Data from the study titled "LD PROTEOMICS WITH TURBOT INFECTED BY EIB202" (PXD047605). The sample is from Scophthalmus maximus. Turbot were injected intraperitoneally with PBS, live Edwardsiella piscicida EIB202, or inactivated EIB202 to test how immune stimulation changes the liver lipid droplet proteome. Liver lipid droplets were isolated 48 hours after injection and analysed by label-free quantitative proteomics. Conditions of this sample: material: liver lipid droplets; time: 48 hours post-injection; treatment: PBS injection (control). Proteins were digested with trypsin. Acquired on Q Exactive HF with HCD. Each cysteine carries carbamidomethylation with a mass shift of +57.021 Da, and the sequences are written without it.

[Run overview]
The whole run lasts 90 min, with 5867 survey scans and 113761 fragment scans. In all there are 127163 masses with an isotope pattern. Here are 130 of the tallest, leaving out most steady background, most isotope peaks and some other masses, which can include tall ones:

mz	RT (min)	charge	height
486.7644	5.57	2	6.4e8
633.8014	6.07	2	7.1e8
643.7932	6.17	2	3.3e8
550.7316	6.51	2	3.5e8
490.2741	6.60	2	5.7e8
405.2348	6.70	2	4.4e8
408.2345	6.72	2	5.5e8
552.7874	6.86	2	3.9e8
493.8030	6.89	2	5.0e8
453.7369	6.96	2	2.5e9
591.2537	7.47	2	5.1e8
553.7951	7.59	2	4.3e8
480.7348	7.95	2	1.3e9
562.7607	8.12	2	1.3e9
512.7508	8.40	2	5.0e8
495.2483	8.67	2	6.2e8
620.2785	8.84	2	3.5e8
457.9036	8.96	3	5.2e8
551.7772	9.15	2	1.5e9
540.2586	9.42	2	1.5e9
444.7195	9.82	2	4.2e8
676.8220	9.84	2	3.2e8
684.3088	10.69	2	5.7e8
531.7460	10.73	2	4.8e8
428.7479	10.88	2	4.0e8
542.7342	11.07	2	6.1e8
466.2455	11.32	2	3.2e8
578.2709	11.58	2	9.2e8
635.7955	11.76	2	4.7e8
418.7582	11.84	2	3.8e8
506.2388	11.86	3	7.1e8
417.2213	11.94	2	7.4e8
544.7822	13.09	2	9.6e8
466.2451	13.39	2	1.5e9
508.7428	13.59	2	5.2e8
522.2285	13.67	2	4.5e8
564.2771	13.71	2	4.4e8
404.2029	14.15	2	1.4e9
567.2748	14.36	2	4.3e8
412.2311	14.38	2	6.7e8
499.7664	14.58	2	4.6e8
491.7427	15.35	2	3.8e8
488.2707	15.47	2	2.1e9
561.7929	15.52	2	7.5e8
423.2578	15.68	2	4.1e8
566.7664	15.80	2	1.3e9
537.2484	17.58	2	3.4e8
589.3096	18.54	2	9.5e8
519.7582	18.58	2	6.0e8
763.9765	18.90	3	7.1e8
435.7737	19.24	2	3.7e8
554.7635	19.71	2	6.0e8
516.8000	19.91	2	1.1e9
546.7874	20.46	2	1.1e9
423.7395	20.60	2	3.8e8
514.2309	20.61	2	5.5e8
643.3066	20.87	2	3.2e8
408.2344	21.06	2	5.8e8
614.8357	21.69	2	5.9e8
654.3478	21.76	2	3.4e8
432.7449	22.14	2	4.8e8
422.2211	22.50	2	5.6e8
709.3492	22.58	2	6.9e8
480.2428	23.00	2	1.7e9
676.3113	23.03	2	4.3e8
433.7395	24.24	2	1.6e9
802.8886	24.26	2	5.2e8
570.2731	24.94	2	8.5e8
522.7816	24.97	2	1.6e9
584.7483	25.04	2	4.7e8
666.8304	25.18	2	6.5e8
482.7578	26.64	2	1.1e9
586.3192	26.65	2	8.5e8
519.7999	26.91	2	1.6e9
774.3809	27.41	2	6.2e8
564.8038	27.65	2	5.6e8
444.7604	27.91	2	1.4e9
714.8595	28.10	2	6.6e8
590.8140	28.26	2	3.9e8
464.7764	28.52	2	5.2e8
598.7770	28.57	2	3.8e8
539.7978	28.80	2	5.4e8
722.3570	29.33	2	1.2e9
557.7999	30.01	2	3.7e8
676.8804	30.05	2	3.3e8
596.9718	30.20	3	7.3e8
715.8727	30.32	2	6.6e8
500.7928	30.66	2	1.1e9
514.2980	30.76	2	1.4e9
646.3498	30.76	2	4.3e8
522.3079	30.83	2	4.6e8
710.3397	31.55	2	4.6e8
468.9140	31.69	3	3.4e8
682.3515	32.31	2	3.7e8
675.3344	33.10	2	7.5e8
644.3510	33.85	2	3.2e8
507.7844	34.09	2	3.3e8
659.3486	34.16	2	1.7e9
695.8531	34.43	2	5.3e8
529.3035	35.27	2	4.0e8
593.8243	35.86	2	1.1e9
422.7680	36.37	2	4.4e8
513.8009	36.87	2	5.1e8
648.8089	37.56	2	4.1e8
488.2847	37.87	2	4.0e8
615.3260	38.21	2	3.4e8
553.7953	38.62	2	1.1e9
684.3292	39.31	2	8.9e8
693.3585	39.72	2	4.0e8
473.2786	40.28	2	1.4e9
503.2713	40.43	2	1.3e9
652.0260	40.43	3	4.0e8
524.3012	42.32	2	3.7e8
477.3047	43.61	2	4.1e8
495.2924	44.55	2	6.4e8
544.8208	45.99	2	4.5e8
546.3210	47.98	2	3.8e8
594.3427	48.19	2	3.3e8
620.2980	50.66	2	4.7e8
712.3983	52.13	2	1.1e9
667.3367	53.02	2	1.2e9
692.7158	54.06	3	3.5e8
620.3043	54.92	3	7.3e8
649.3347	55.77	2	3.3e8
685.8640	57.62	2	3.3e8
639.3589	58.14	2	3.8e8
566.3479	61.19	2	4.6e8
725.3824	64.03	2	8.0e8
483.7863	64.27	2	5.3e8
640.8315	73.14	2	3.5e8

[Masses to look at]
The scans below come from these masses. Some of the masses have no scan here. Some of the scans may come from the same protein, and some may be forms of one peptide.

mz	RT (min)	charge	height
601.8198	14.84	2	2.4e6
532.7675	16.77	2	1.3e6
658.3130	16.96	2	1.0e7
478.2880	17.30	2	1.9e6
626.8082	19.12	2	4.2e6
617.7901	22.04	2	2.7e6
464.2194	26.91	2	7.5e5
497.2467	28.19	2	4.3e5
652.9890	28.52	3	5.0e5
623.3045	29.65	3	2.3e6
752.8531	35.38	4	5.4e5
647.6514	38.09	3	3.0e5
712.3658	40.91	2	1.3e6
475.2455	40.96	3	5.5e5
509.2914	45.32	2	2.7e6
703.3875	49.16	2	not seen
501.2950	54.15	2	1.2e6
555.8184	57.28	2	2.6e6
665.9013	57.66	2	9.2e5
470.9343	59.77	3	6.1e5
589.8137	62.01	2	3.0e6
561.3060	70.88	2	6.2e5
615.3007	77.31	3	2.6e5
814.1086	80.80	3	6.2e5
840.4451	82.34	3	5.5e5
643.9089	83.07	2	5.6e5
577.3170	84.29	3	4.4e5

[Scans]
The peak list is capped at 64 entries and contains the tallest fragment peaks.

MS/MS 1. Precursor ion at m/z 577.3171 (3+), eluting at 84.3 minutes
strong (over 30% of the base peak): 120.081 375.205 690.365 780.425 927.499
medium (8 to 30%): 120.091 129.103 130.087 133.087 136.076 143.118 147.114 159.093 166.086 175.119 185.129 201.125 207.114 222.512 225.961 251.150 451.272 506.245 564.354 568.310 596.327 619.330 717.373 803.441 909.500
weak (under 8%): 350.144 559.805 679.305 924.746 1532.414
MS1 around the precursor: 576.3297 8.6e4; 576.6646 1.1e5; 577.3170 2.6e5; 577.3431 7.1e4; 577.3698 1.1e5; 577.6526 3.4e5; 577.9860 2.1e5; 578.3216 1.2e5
Ranking:
1) LHSLITDFLALMPMK: secure, 99%
From: Nucleoporin 205 (nup205, A0A8D3CLA3)
Ion assignments: imm F = 120.08; y1-H2O = 129.10; y1-NH3 = 130.09; y1 = 147.11; int(LA) = 185.13; int(SL) = 201.13; b2 = 251.15; y3 = 375.21; b4 = 451.27; y4 = 506.25; b5 = 564.35; y5 = 619.33; y6 = 690.37; b7 = 780.43; y7 = 803.44; b8-H2O = 909.50; b8 = 927.50

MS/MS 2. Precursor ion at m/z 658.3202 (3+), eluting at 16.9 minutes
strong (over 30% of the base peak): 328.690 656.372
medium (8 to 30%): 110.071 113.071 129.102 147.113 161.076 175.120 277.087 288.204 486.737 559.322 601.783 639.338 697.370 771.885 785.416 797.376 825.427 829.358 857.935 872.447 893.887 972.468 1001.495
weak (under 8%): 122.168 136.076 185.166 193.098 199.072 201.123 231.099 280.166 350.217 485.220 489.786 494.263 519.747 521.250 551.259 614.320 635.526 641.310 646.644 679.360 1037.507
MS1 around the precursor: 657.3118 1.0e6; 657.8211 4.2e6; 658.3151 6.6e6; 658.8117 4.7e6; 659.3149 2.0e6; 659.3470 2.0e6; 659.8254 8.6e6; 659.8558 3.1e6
Ranking:
1) LVHM(+15.99)SLQM(+15.99)ESEPPSSLR: secure, 99%
From: Nucleoporin 205 (nup205, A0A8D3CLA3)
Ion assignments: imm H = 110.07; y1 = 175.12; a2 = 185.17; int(SL) = 201.12; int(M(+15.99)E) = 277.09; y5++ = 280.17; y2 = 288.20; y6++ = 328.69; b3 = 350.22; int(HM(+15.99)SL) = 485.22; b8++ = 486.74; b9++ = 551.26; y5 = 559.32; y6-NH3 = 639.34; y6 = 656.37; b6-H2O = 679.36; b6 = 697.37; y7 = 785.42; b7 = 825.43; y8 = 872.45; b8 = 972.47; y9 = 1001.50; b9-CH4SO = 1037.51

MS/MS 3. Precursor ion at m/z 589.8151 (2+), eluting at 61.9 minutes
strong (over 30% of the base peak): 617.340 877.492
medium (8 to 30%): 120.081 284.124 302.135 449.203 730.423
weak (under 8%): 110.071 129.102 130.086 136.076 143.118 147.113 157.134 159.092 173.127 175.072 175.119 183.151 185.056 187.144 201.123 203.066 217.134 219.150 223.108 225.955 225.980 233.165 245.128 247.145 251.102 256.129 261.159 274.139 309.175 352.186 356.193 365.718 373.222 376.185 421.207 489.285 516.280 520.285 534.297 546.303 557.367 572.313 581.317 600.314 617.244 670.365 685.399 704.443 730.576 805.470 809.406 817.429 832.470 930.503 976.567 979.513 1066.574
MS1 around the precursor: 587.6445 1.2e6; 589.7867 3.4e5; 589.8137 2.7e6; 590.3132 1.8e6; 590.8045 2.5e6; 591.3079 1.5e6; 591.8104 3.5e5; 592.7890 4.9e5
Ranking:
1) DSVFLPFPTR: secure, 99%
From: Nucleoporin 205 (nup205, A0A8D3CLA3)
Ion assignments: imm F = 120.08; a2 = 175.07; y1 = 175.12; b2-H2O = 185.06; b2 = 203.07; int(PF-CO) = 217.13; int(VF-CO) = 219.15; int(FL-CO) = 233.17; int(PF) = 245.13; int(VF) = 247.15; int(FL) = 261.16; a3 = 274.14; b3-H2O = 284.12; b3 = 302.14; y5++ = 309.18; y3-NH3 = 356.19; y6++ = 365.72; y3 = 373.22; a4 = 421.21; b4 = 449.20; y4 = 520.29; y5-NH3 = 600.31; y5 = 617.34; y6 = 730.42; y7 = 877.49; y8 = 976.57

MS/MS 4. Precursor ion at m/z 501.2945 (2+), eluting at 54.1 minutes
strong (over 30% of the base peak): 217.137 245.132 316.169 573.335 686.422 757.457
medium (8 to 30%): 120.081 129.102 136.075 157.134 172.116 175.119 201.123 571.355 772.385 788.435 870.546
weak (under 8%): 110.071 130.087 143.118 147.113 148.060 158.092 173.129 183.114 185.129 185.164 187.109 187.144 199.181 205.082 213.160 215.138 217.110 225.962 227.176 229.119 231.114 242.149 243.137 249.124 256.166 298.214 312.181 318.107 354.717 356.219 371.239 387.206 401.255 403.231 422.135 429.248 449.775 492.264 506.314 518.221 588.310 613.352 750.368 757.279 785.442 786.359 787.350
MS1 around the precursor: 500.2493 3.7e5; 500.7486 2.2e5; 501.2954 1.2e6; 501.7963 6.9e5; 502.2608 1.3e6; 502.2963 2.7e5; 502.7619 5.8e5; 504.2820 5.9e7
Ranking:
1) MLALAVLDR: secure, 99%
From: Nucleoporin 205 (nup205, A0A8D3CLA3)
Ion assignments: int(LA-CO) = 157.13; y1-NH3 = 158.09; y1 = 175.12; int(LA) = 185.13; int(VL-CO) = 185.16; int(LD-CO) = 201.12; int(VL) = 213.16; a2 = 217.14; int(LD) = 229.12; y4-NH3++ = 243.14; b2 = 245.13; int(ALA) = 256.17; int(LAL) = 298.21; b3 = 316.17; y3 = 403.23; b4 = 429.25; y5 = 573.34; y6 = 686.42; y7 = 757.46; y8 = 870.55

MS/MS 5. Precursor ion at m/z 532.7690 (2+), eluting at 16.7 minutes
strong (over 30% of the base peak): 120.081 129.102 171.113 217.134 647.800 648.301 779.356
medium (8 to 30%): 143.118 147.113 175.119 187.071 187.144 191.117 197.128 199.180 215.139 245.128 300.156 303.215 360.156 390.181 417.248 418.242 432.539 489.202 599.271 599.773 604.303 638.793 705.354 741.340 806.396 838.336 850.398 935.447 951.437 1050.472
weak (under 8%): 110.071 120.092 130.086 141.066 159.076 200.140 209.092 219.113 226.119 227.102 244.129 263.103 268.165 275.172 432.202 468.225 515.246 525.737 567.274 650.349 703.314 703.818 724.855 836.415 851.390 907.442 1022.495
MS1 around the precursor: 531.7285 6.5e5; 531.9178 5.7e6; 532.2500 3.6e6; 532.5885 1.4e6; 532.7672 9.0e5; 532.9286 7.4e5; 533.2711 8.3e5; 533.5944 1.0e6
Ranking:
1) LTAPEDGFSK: probable, 90%
From: Nucleoporin 205 (nup205, A0A8D3CLA3)
Ion assignments: imm F = 120.08; y1-H2O = 129.10; y1-NH3 = 130.09; y1 = 147.11; a2 = 187.14; b2-H2O = 197.13; b2 = 215.14; b3-H2O = 268.17; y7++ = 390.18; y7 = 779.36; y8 = 850.40; y9 = 951.44
Another precursor seems to contribute: LGEPFDETTADDRK, 3+, precursor 531.92. Ions: b2 = 171.11; b3 = 300.16; y2 = 303.22; y3 = 418.24; y5 = 604.30; y6 = 705.35; y7 = 806.40; y8 = 935.45; y9 = 1050.47

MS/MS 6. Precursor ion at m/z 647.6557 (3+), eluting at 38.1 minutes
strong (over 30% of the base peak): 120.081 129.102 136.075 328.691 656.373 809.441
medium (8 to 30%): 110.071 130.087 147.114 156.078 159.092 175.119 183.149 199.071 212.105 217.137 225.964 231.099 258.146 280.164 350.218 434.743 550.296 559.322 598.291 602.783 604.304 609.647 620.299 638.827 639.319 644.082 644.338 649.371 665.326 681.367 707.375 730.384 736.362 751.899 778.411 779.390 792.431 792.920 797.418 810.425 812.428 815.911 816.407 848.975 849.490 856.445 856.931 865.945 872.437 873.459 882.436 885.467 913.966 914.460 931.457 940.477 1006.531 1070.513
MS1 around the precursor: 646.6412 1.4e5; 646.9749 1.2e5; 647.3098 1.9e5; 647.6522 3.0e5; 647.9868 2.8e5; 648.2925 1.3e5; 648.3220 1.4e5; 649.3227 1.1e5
Against scan 2, the neutral mass is about 31.99 Da lighter. Recurring here: scan 2's b3, y1, y5, y5++, y6 and y6++. Moved by the same mass: scan 2's b8 to 940.48.
Ranking:
1) LVHMSLQMESEPPSSLR: secure, 99%
From: Nucleoporin 205 (nup205, A0A8D3CLA3)
Ion assignments: imm H = 110.07; y1 = 175.12; y5++ = 280.16; y6++ = 328.69; b3 = 350.22; y5 = 559.32; y6 = 656.37; b7 = 809.44; b8 = 940.48

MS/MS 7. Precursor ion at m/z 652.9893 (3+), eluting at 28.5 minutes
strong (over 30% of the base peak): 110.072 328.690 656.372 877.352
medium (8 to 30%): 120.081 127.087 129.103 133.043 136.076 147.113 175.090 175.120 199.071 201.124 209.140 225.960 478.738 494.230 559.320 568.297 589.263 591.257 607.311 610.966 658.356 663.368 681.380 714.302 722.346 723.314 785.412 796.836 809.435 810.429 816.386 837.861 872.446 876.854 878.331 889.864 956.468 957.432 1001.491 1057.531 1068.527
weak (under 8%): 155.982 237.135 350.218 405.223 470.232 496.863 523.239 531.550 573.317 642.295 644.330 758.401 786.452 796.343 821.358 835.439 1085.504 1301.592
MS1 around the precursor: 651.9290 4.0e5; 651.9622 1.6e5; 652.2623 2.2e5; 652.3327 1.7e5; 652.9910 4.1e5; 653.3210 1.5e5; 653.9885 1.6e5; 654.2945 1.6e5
Relative to scan 2, this peptide measures about 15.99 Da lighter. Recurring here: that scan's b3, y1, y5, y6, y6++, y7, y8 and y9. Moved by the same mass, divided by the ion's charge: scan 2's b6 to 681.38, b7 to 809.44, b8 to 956.47, b8++ to 478.74.
Ranking:
1) LVHMSLQM(+15.99)ESEPPSSLR: secure, 99%
From: Nucleoporin 205 (nup205, A0A8D3CLA3)
Ion assignments: imm H = 110.07; y1 = 175.12; int(SL) = 201.12; int(VH-CO) = 209.14; int(VH) = 237.14; y6++ = 328.69; b3 = 350.22; b7++ = 405.22; b8-NH3++ = 470.23; b8++ = 478.74; y5 = 559.32; b5 = 568.30; b11-H2O++ = 642.30; y6 = 656.37; b6-H2O = 663.37; b6 = 681.38; y7 = 785.41; b7 = 809.44; y8 = 872.45; b8 = 956.47; y9 = 1001.49; b9 = 1085.50; b11 = 1301.59

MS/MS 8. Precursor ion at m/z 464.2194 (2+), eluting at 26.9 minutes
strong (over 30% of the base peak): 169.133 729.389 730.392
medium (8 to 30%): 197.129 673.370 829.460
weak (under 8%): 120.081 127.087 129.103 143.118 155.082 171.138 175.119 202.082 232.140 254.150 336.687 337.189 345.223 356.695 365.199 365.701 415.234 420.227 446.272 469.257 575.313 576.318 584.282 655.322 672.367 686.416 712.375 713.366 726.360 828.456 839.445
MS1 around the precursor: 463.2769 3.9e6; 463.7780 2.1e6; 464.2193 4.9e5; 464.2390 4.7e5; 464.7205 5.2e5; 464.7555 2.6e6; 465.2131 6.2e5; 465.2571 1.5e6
Ranking:
1) NSAADFFR: probable, 90%
From: Nucleoporin 205 (nup205, A0A8D3CLA3)
Ion assignments: imm F = 120.08; y1 = 175.12; b2 = 202.08; y3 = 469.26; y4 = 584.28; y5 = 655.32; y6 = 726.36

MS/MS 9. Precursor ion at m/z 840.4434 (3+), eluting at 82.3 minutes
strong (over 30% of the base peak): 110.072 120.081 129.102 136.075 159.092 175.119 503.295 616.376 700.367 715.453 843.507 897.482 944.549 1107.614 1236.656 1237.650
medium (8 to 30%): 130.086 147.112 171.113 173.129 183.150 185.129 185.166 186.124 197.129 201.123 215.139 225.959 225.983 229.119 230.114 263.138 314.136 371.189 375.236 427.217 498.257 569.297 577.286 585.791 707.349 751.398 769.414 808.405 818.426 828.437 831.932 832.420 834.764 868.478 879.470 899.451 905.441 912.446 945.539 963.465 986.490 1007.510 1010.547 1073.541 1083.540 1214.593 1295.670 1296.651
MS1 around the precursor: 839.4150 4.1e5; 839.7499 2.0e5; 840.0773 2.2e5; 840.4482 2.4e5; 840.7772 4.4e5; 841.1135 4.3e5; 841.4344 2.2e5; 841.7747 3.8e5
Ranking:
1) SPEIAASLWQSLEYTQVLQTVR: secure, 99%
From: Nucleoporin 205 (nup205, A0A8D3CLA3)
Ion assignments: imm Y = 136.08; imm W = 159.09; y1 = 175.12; int(AAS) = 230.11; b3 = 314.14; y3 = 375.24; b4 = 427.22; b5 = 498.26; y4 = 503.30; b6 = 569.30; y5 = 616.38; y6 = 715.45; b8-H2O = 751.40; b8 = 769.41; parent-NH3+++ = 834.76; y7 = 843.51; y8 = 944.55; b10 = 1083.54; y9 = 1107.61; y10 = 1236.66; y10 isotope = 1237.65

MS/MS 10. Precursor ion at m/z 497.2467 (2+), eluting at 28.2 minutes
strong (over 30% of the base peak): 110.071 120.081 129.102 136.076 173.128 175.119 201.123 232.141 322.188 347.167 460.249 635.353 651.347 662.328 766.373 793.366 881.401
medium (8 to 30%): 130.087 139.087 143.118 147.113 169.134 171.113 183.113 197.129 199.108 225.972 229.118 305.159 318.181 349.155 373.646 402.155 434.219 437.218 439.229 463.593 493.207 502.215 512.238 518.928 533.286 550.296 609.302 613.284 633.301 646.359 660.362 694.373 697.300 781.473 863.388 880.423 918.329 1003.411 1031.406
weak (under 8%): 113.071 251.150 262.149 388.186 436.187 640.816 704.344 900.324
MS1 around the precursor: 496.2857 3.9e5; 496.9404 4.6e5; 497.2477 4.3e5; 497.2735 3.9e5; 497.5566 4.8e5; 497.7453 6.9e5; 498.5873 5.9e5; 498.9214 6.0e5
Ranking:
1) SLMEVVCR: probable, 85%
From: Nucleoporin 205 (nup205, A0A8D3CLA3)
Ion assignments: a2 = 173.13; y1 = 175.12; b2-H2O = 183.11; b2 = 201.12; y6-H2O++ = 388.19; y3 = 434.22; y4 = 533.29; y5 = 662.33; y6 = 793.37

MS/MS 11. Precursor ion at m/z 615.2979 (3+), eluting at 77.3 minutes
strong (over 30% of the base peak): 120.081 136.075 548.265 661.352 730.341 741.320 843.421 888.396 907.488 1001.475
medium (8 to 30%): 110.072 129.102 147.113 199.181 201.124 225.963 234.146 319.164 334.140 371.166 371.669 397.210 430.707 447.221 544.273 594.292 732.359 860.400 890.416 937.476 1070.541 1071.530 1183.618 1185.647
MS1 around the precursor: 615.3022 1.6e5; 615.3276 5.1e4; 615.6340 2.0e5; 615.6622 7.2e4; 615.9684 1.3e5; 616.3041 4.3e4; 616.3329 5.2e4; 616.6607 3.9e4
Ranking:
1) DLDHLM(+15.99)FLIGEFYSK: probable, 90%
From: Nucleoporin 205 (nup205, A0A8D3CLA3)
Ion assignments: imm H = 110.07; imm F = 120.08; y1-H2O = 129.10; imm Y = 136.08; y1 = 147.11; a2 = 201.12; y2 = 234.15; int(GEF) = 334.14; b6++ = 371.17; y3 = 397.21; int(IGEF) = 447.22; y4 = 544.27; b5 = 594.29; y6 = 730.34; b6 = 741.32; y7 = 843.42; a7 = 860.40; b7 = 888.40; b8-CH4SO = 937.48; b8 = 1001.48

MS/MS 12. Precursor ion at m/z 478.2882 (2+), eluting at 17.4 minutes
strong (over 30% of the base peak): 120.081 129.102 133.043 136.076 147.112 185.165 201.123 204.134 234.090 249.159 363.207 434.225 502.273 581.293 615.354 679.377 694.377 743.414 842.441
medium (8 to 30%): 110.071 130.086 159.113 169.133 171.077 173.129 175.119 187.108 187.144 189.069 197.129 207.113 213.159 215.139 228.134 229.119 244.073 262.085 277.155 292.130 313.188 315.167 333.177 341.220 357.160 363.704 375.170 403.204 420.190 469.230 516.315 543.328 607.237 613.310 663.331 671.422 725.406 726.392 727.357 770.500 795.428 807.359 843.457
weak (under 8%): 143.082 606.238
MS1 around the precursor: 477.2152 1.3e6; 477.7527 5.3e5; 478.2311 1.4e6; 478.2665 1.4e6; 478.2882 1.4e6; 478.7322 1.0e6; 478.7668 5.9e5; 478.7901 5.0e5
Ranking:
1) LVQLVNNR: secure, 98%
From: Nucleoporin 205 (nup205, A0A8D3CLA3)
Ion assignments: y1 = 175.12; a2 = 185.17; b2 = 213.16; b3 = 341.22; y3 = 403.20; y4 = 502.27; y5 = 615.35; y6-NH3 = 726.39; y6 = 743.41

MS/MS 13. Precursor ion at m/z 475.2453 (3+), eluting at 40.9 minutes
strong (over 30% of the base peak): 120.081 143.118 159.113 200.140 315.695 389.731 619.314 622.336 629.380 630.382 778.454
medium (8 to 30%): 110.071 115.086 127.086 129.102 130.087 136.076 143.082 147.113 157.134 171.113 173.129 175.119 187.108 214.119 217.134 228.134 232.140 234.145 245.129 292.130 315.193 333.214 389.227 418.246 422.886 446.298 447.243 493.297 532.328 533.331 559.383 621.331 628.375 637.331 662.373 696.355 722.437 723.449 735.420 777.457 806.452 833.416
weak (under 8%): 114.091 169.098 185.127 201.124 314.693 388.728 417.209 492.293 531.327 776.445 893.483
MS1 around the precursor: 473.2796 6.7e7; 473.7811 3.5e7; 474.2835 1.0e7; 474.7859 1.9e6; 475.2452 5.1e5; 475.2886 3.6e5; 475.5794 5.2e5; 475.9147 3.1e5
Ranking:
1) SVSGFLHFDTVSK: secure, 99%
From: Nucleoporin 205 (nup205, A0A8D3CLA3)
Ion assignments: imm H = 110.07; imm F = 120.08; y1-H2O = 129.10; y1-NH3 = 130.09; y1 = 147.11; a2 = 159.11; b2-H2O = 169.10; b2 = 187.11; y2 = 234.15; int(SGF) = 292.13; y3 = 333.21; y7++ = 417.21; y11++ = 619.31; y6 = 696.36; y7 = 833.42

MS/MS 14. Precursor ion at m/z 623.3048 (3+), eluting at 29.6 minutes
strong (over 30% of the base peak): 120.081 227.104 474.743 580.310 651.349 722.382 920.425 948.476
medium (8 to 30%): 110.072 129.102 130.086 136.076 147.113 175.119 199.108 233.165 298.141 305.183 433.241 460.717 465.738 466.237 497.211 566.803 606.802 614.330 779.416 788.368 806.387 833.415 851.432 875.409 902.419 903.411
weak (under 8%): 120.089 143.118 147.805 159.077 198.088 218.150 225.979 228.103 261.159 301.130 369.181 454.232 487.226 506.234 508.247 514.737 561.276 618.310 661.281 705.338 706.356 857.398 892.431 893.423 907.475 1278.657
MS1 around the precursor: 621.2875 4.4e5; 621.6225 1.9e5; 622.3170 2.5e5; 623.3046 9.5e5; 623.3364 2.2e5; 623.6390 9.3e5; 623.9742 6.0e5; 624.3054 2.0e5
Ranking:
1) FLYHGSTNPEAAFQSAK: secure, 99%
From: Nucleoporin 205 (nup205, A0A8D3CLA3)
Ion assignments: imm H = 110.07; imm F = 120.08; y1-H2O = 129.10; y1-NH3 = 130.09; imm Y = 136.08; y1 = 147.11; int(SA) = 159.08; int(PE-CO) = 199.11; y2 = 218.15; int(PE) = 227.10; a2 = 233.17; b2 = 261.16; int(PEA) = 298.14; int(YH) = 301.13; y3 = 305.18; y4 = 433.24; b8++ = 460.72; y9-H2O++ = 465.74; y9-NH3++ = 466.24; y9++ = 474.74; b4 = 561.28; y5 = 580.31; b5 = 618.31; y6 = 651.35; b6 = 705.34; y7 = 722.38; b7-H2O = 788.37; b7 = 806.39; y8-H2O = 833.42; y8 = 851.43; a8 = 892.43; b8-H2O = 902.42; b8-NH3 = 903.41; b8 = 920.43; y9 = 948.48

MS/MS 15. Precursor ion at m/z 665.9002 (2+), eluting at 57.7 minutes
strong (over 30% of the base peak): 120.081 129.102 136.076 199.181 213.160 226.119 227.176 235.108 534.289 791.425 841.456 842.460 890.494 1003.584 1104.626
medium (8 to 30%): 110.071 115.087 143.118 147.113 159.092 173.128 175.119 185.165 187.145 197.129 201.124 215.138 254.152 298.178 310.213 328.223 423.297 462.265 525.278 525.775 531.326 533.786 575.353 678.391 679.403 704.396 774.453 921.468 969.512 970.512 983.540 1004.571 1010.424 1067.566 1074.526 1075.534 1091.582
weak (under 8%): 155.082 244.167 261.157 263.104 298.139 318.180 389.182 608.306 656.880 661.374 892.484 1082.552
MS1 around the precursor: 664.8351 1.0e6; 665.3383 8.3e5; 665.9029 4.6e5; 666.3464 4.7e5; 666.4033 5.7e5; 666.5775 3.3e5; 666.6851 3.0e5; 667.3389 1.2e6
Ranking:
1) ILTLVSEISVTR: secure, 99%
From: Nucleoporin 205 (nup205, A0A8D3CLA3)
Ion assignments: y1 = 175.12; a2 = 199.18; b2 = 227.18; b3-H2O = 310.21; b3 = 328.22; b4-H2O = 423.30; y4 = 462.27; y5 = 575.35; y6 = 704.40; y7 = 791.43; y8 = 890.49; y9 = 1003.58; y10 = 1104.63

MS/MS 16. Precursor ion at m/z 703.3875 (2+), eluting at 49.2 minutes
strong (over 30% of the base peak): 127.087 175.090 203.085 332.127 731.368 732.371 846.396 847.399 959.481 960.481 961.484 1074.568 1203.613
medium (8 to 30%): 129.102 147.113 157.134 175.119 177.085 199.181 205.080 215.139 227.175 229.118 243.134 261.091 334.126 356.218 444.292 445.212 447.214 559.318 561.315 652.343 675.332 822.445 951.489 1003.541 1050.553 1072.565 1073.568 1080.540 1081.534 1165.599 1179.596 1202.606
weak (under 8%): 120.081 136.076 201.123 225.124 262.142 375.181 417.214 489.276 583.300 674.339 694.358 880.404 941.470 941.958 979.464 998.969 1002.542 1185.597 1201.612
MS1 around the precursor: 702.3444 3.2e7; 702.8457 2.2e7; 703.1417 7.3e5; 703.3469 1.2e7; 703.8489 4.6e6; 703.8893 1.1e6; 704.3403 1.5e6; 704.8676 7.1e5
Ranking:
1) LLEVEGLYSQVR: secure, 99%
From: Nucleoporin 205 (nup205, A0A8D3CLA3)
Ion assignments: imm Y = 136.08; y1 = 175.12; a2 = 199.18; b2 = 227.18; b3 = 356.22; y4 = 489.28; y5 = 652.34; y7 = 822.45; y8 = 951.49; y9 = 1050.55; y10 = 1179.60
Another precursor seems to contribute: AMELLDGDDGVLR, 2+, precursor 702.35. Ions: b2 = 203.09; b3 = 332.13; y4 = 444.29; b4 = 445.21; y5 = 559.32; y7 = 731.37; y8 = 846.40; y9 = 959.48; y10 = 1072.57; y11 = 1201.61

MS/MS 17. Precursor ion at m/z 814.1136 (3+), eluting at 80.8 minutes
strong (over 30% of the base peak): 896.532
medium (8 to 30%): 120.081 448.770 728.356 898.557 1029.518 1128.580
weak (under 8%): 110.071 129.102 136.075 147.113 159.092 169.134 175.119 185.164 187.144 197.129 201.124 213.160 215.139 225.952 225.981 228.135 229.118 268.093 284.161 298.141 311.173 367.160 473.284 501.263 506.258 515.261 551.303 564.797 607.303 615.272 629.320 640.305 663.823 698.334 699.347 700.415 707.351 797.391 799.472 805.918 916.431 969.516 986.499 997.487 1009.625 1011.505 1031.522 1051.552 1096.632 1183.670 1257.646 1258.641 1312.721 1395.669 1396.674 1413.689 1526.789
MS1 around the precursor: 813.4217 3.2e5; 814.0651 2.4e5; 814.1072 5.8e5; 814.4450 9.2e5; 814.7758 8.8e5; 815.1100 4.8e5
Ranking:
1) GFCHLISTLVESSLPVNLGAGLR: probable, 90%
From: Nucleoporin 205 (nup205, A0A8D3CLA3)
Ion assignments: imm H = 110.07; imm F = 120.08; int(PV-CO) = 169.13; y1 = 175.12; int(LV-CO) = 185.16; int(TL-CO) = 187.14; int(PV) = 197.13; int(IS) = 201.12; int(LV) = 213.16; int(TL) = 215.14; int(NL) = 228.14; int(VE) = 229.12; int(PVN) = 311.17; y9++ = 448.77; y5 = 473.28; b9-H2O++ = 506.26; b9++ = 515.26; b10++ = 564.80; b5 = 615.27; b11++ = 629.32; b12-H2O++ = 663.82; y7 = 700.42; b13-H2O++ = 707.35; b6 = 728.36; y8 = 799.47; y9 = 896.53; b8 = 916.43; y10 = 1009.63; b9-H2O = 1011.51; b9 = 1029.52; y11 = 1096.63; b10 = 1128.58; y12 = 1183.67; b11 = 1257.65; b11 isotope = 1258.64; y13 = 1312.72; b13-H2O = 1413.69; b14-H2O = 1526.79

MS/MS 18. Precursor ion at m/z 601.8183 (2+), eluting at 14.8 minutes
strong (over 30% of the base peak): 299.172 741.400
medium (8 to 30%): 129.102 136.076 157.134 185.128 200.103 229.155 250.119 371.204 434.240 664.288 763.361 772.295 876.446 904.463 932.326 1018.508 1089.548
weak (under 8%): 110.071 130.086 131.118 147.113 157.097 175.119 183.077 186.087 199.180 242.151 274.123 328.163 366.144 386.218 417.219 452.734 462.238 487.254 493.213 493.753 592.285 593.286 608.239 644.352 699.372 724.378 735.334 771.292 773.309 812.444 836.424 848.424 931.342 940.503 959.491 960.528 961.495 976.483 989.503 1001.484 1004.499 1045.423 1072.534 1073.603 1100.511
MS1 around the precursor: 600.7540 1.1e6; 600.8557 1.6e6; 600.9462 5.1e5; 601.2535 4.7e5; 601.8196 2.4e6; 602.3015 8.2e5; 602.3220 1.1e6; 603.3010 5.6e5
Ranking:
1) IANYPNIQNR: secure, 99%
From: Nucleoporin 205 (nup205, A0A8D3CLA3)
Ion assignments: imm Y = 136.08; a2 = 157.13; y1 = 175.12; b2 = 185.13; int(AN) = 186.09; int(IQ) = 242.15; b3 = 299.17; y6++ = 371.20; y3 = 417.22; a4 = 434.24; y7++ = 452.73; b4 = 462.24; y5 = 644.35; y6-NH3 = 724.38; y6 = 741.40; y7 = 904.46; y8-NH3 = 1001.48; y8 = 1018.51; y9 = 1089.55

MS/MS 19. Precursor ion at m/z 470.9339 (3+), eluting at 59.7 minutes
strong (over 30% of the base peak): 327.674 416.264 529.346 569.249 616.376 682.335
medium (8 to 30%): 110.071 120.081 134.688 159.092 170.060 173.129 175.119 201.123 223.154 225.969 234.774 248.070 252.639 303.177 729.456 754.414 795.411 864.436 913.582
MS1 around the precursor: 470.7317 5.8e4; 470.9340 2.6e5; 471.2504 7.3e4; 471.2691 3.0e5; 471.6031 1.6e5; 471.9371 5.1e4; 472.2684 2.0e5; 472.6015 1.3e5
Ranking:
1) SCLHAILSLLQR: secure, 99%
From: Nucleoporin 205 (nup205, A0A8D3CLA3)
Ion assignments: imm H = 110.07; int(LS-CO) = 173.13; y1 = 175.12; int(LS) = 201.12; b2 = 248.07; y2 = 303.18; y3 = 416.26; y4 = 529.35; b5 = 569.25; y5 = 616.38; b6 = 682.34; y6 = 729.46; b7 = 795.41; b8-H2O = 864.44; y8 = 913.58

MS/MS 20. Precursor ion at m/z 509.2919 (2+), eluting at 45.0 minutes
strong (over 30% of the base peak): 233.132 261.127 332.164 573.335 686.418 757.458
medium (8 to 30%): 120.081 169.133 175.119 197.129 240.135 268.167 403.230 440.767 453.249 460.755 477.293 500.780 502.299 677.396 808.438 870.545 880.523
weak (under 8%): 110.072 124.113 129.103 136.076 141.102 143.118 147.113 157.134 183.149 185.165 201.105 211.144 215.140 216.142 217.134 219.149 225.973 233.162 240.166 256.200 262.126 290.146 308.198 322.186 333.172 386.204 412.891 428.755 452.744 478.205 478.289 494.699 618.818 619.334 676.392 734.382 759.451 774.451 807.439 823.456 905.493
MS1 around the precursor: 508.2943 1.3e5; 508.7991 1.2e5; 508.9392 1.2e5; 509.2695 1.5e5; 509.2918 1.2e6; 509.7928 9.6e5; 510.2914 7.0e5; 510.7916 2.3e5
Relative to scan 4, the neutral mass is about 15.99 Da heavier. Shared peaks include that scan's y1, y3, y5, y6, y7 and y8. Moved by the same mass: scan 4's b2 to 261.13, b3 to 332.16.
Ranking:
1) M(+15.99)LALAVLDR: secure, 99%
From: Nucleoporin 205 (nup205, A0A8D3CLA3)
Ion assignments: y1 = 175.12; b2-CH4SO = 197.13; a2 = 233.13; b2 = 261.13; b3-CH4SO = 268.17; y2 = 290.15; b3 = 332.16; y3-NH3 = 386.20; y3 = 403.23; parent-CH4SO++ = 477.29; parent-NH3++ = 500.78; y4 = 502.30; y5 = 573.34; y6 = 686.42; y7 = 757.46; y8 = 870.55

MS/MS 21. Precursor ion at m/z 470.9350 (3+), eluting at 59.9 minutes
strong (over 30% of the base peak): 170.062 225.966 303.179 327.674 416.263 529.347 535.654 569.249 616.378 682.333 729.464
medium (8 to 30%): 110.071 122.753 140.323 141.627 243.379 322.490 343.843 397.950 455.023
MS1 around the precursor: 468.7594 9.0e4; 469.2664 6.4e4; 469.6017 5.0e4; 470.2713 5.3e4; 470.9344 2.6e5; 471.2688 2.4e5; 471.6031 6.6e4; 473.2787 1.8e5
The same precursor as scan 19 and at about the same time. Recurring here: scan 19's b5, b6, y2, y3, y4, y5 and y6.
Ranking:
1) SCLHAILSLLQR: secure, 99%
From: Nucleoporin 205 (nup205, A0A8D3CLA3)
Ion assignments: imm H = 110.07; y2 = 303.18; y3 = 416.26; y4 = 529.35; b5 = 569.25; y5 = 616.38; b6 = 682.33; y6 = 729.46

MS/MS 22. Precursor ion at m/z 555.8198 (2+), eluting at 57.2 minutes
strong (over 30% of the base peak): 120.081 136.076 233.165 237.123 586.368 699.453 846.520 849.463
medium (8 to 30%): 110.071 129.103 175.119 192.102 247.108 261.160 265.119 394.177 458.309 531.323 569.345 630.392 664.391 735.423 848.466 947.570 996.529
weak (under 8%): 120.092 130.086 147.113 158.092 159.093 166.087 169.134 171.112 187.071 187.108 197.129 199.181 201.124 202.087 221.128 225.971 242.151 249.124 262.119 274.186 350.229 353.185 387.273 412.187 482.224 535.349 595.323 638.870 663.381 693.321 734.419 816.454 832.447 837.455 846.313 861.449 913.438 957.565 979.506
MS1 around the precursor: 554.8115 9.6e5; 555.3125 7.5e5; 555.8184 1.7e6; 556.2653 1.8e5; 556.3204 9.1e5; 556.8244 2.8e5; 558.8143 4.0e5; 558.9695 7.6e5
Ranking:
1) YTFIQALVR: secure, 99%
From: Nucleoporin 205 (nup205, A0A8D3CLA3)
Ion assignments: imm F = 120.08; imm Y = 136.08; y1-NH3 = 158.09; y1 = 175.12; int(TF-CO) = 221.13; int(FI-CO) = 233.17; a2 = 237.12; int(IQ) = 242.15; b2-H2O = 247.11; int(TF) = 249.12; int(FI) = 261.16; b2 = 265.12; y2 = 274.19; y6++ = 350.23; y3 = 387.27; b3-H2O = 394.18; b3 = 412.19; y4 = 458.31; y5-NH3 = 569.35; y5 = 586.37; y6 = 699.45; b7 = 837.46; y7 = 846.52; y8 = 947.57

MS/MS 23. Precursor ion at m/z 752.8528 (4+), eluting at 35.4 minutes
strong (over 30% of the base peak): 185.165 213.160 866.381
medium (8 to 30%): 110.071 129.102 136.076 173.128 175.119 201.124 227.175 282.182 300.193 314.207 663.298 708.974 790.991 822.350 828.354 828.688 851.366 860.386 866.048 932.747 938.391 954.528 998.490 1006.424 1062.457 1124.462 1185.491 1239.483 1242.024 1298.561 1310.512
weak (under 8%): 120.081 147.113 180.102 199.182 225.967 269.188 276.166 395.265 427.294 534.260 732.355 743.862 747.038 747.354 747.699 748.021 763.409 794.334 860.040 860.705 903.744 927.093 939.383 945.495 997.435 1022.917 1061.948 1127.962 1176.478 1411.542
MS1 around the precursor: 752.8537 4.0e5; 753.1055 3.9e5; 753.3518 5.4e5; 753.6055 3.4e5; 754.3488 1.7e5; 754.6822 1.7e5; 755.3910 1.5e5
Ranking:
1) LVSLLLDDQPHTQHTADGESGMEEETR: secure, 99%
From: Nucleoporin 205 (nup205, A0A8D3CLA3)
Ion assignments: imm H = 110.07; int(SL-CO) = 173.13; y1 = 175.12; a2 = 185.17; int(LL-CO) = 199.18; int(SL) = 201.12; b2 = 213.16; int(LL) = 227.18; y2 = 276.17; b3-H2O = 282.18; b3 = 300.19; int(SLL) = 314.21; b4-H2O = 395.27; int(SLLL) = 427.29; y4 = 534.26; y5 = 663.30; y6 = 794.33; y22+++ = 828.35; y22+++ isotope = 828.69; y7 = 851.37; y23+++ = 866.05; y23+++ isotope = 866.38; y24+++ = 903.74; y25+++ = 932.75; y8 = 938.39; y18-H2O++ = 997.44; y18++ = 1006.42; y19-NH3++ = 1061.95; y19-NH3++ isotope = 1062.46; y10 = 1124.46; y20++ = 1127.96; y21-H2O++ = 1176.48; y21++ = 1185.49; y11 = 1239.48; y22++ = 1242.02; y23++ = 1298.56; y12 = 1310.51; y13 = 1411.54

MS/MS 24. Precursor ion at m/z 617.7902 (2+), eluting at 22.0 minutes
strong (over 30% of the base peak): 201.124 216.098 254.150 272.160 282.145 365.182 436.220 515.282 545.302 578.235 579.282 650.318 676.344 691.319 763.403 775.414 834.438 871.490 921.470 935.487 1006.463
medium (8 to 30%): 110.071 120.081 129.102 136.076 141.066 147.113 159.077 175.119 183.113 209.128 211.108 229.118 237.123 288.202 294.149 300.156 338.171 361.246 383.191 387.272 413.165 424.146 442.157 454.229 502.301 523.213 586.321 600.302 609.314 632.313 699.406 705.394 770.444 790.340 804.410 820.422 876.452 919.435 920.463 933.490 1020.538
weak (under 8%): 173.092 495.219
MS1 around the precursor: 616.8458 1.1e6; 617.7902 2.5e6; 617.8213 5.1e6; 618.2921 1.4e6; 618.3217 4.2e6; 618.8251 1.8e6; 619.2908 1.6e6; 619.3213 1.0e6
Ranking:
1) EVSDLINECR: secure, 99%
From: Nucleoporin 205 (nup205, A0A8D3CLA3)
Ion assignments: y1 = 175.12; a2 = 201.12; b2-H2O = 211.11; b2 = 229.12; b4-H2O = 413.17; y8-NH3++ = 495.22; y4 = 578.24; y5 = 691.32; y6 = 804.41; y7 = 919.44; y8 = 1006.46

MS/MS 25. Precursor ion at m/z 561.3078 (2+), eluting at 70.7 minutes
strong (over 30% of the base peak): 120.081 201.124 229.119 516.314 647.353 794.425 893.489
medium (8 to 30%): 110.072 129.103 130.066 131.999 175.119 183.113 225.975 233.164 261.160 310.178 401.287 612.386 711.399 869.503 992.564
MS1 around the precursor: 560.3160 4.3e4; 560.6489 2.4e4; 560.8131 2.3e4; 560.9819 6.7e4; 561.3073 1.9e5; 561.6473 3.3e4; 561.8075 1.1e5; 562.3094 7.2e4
Ranking:
1) EVVFMDLLR: secure, 99%
From: Nucleoporin 205 (nup205, A0A8D3CLA3)
Ion assignments: imm F = 120.08; y1 = 175.12; a2 = 201.12; b2 = 229.12; b3-H2O = 310.18; y3 = 401.29; y4 = 516.31; y5 = 647.35; y6 = 794.43; y7 = 893.49; y8 = 992.56

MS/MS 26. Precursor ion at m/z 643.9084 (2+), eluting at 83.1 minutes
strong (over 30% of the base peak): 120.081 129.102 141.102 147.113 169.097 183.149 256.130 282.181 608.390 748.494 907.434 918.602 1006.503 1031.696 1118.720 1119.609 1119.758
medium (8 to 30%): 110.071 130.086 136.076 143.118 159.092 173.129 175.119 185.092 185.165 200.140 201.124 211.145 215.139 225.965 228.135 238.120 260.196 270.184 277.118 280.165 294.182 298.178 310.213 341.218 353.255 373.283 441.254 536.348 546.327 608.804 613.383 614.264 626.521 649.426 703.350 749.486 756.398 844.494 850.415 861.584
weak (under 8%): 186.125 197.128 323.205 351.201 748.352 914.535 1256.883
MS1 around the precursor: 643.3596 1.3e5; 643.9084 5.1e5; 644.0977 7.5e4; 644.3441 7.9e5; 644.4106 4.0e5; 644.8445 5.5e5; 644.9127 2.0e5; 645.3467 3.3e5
Ranking:
1) APSLGLVLYLLK: secure, 99%
From: Nucleoporin 205 (nup205, A0A8D3CLA3)
Ion assignments: y1-H2O = 129.10; y1-NH3 = 130.09; imm Y = 136.08; a2 = 141.10; y1 = 147.11; b2 = 169.10; int(SL-CO) = 173.13; int(PS) = 185.09; int(SL) = 201.12; a3 = 228.14; b3-H2O = 238.12; b3 = 256.13; y2 = 260.20; int(PSL-H2O) = 280.17; int(PSL) = 298.18; b4-H2O = 351.20; y3 = 373.28; y4 = 536.35; y11++ = 608.39; y5 = 649.43; y6 = 748.49; y7 = 861.58; b9 = 914.54; y8 = 918.60; y9 = 1031.70; y10 = 1118.72
Another precursor seems to contribute: APLVGFFDFFK, 2+, precursor 644.34. Ions: b3 = 282.18; y2 = 294.18; y5 = 703.35; y6 = 850.42; y7 = 907.43; y8 = 1006.50

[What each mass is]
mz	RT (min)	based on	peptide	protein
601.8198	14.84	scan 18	IANYPNIQNR	nup205
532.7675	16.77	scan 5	LTAPEDGFSK	nup205
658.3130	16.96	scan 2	LVHM(+15.99)SLQM(+15.99)ESEPPSSLR	nup205
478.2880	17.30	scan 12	LVQLVNNR	nup205
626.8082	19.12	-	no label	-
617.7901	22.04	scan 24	EVSDLINECR	nup205
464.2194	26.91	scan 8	NSAADFFR	nup205
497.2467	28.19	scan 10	SLMEVVCR	nup205
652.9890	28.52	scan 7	LVHMSLQM(+15.99)ESEPPSSLR	nup205
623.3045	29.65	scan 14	FLYHGSTNPEAAFQSAK	nup205
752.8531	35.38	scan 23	LVSLLLDDQPHTQHTADGESGMEEETR	nup205
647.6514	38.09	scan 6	LVHMSLQMESEPPSSLR	nup205
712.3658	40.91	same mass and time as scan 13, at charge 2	SVSGFLHFDTVSK	nup205
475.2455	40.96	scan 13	SVSGFLHFDTVSK	nup205
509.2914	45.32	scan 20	M(+15.99)LALAVLDR	nup205
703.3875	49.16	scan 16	LLEVEGLYSQVR	nup205
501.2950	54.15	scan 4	MLALAVLDR	nup205
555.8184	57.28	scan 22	YTFIQALVR	nup205
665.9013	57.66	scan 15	ILTLVSEISVTR	nup205
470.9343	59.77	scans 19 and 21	SCLHAILSLLQR	nup205
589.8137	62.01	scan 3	DSVFLPFPTR	nup205
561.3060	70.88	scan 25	EVVFMDLLR	nup205
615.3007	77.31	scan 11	DLDHLM(+15.99)FLIGEFYSK	nup205
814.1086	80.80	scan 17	GFCHLISTLVESSLPVNLGAGLR	nup205
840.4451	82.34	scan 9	SPEIAASLWQSLEYTQVLQTVR	nup205
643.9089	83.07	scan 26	APSLGLVLYLLK	nup205
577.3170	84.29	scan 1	LHSLITDFLALMPMK	nup205

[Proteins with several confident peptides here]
- Scans 1, 2, 3, 4, 5, 6, 7, 8, 9, 10, 11, 12, 13, 14, 15, 16, 17, 18, 19, 20, 21, 22, 23, 24, 25 and 26: 22 peptides of Nucleoporin 205 (nup205, A0A8D3CLA3). These scans cover residues 213-224, 243-252, 419-433, 447-463, 465-479, 683-704, 733-755, 768-777, 887-895, 929-945, 950-959, 1058-1069, 1166-1205, 1458-1467, 1482-1489, 1500-1508, 1814-1833, 1886-1893, 1985-1996 and 1999-2007 of its 2018 residues.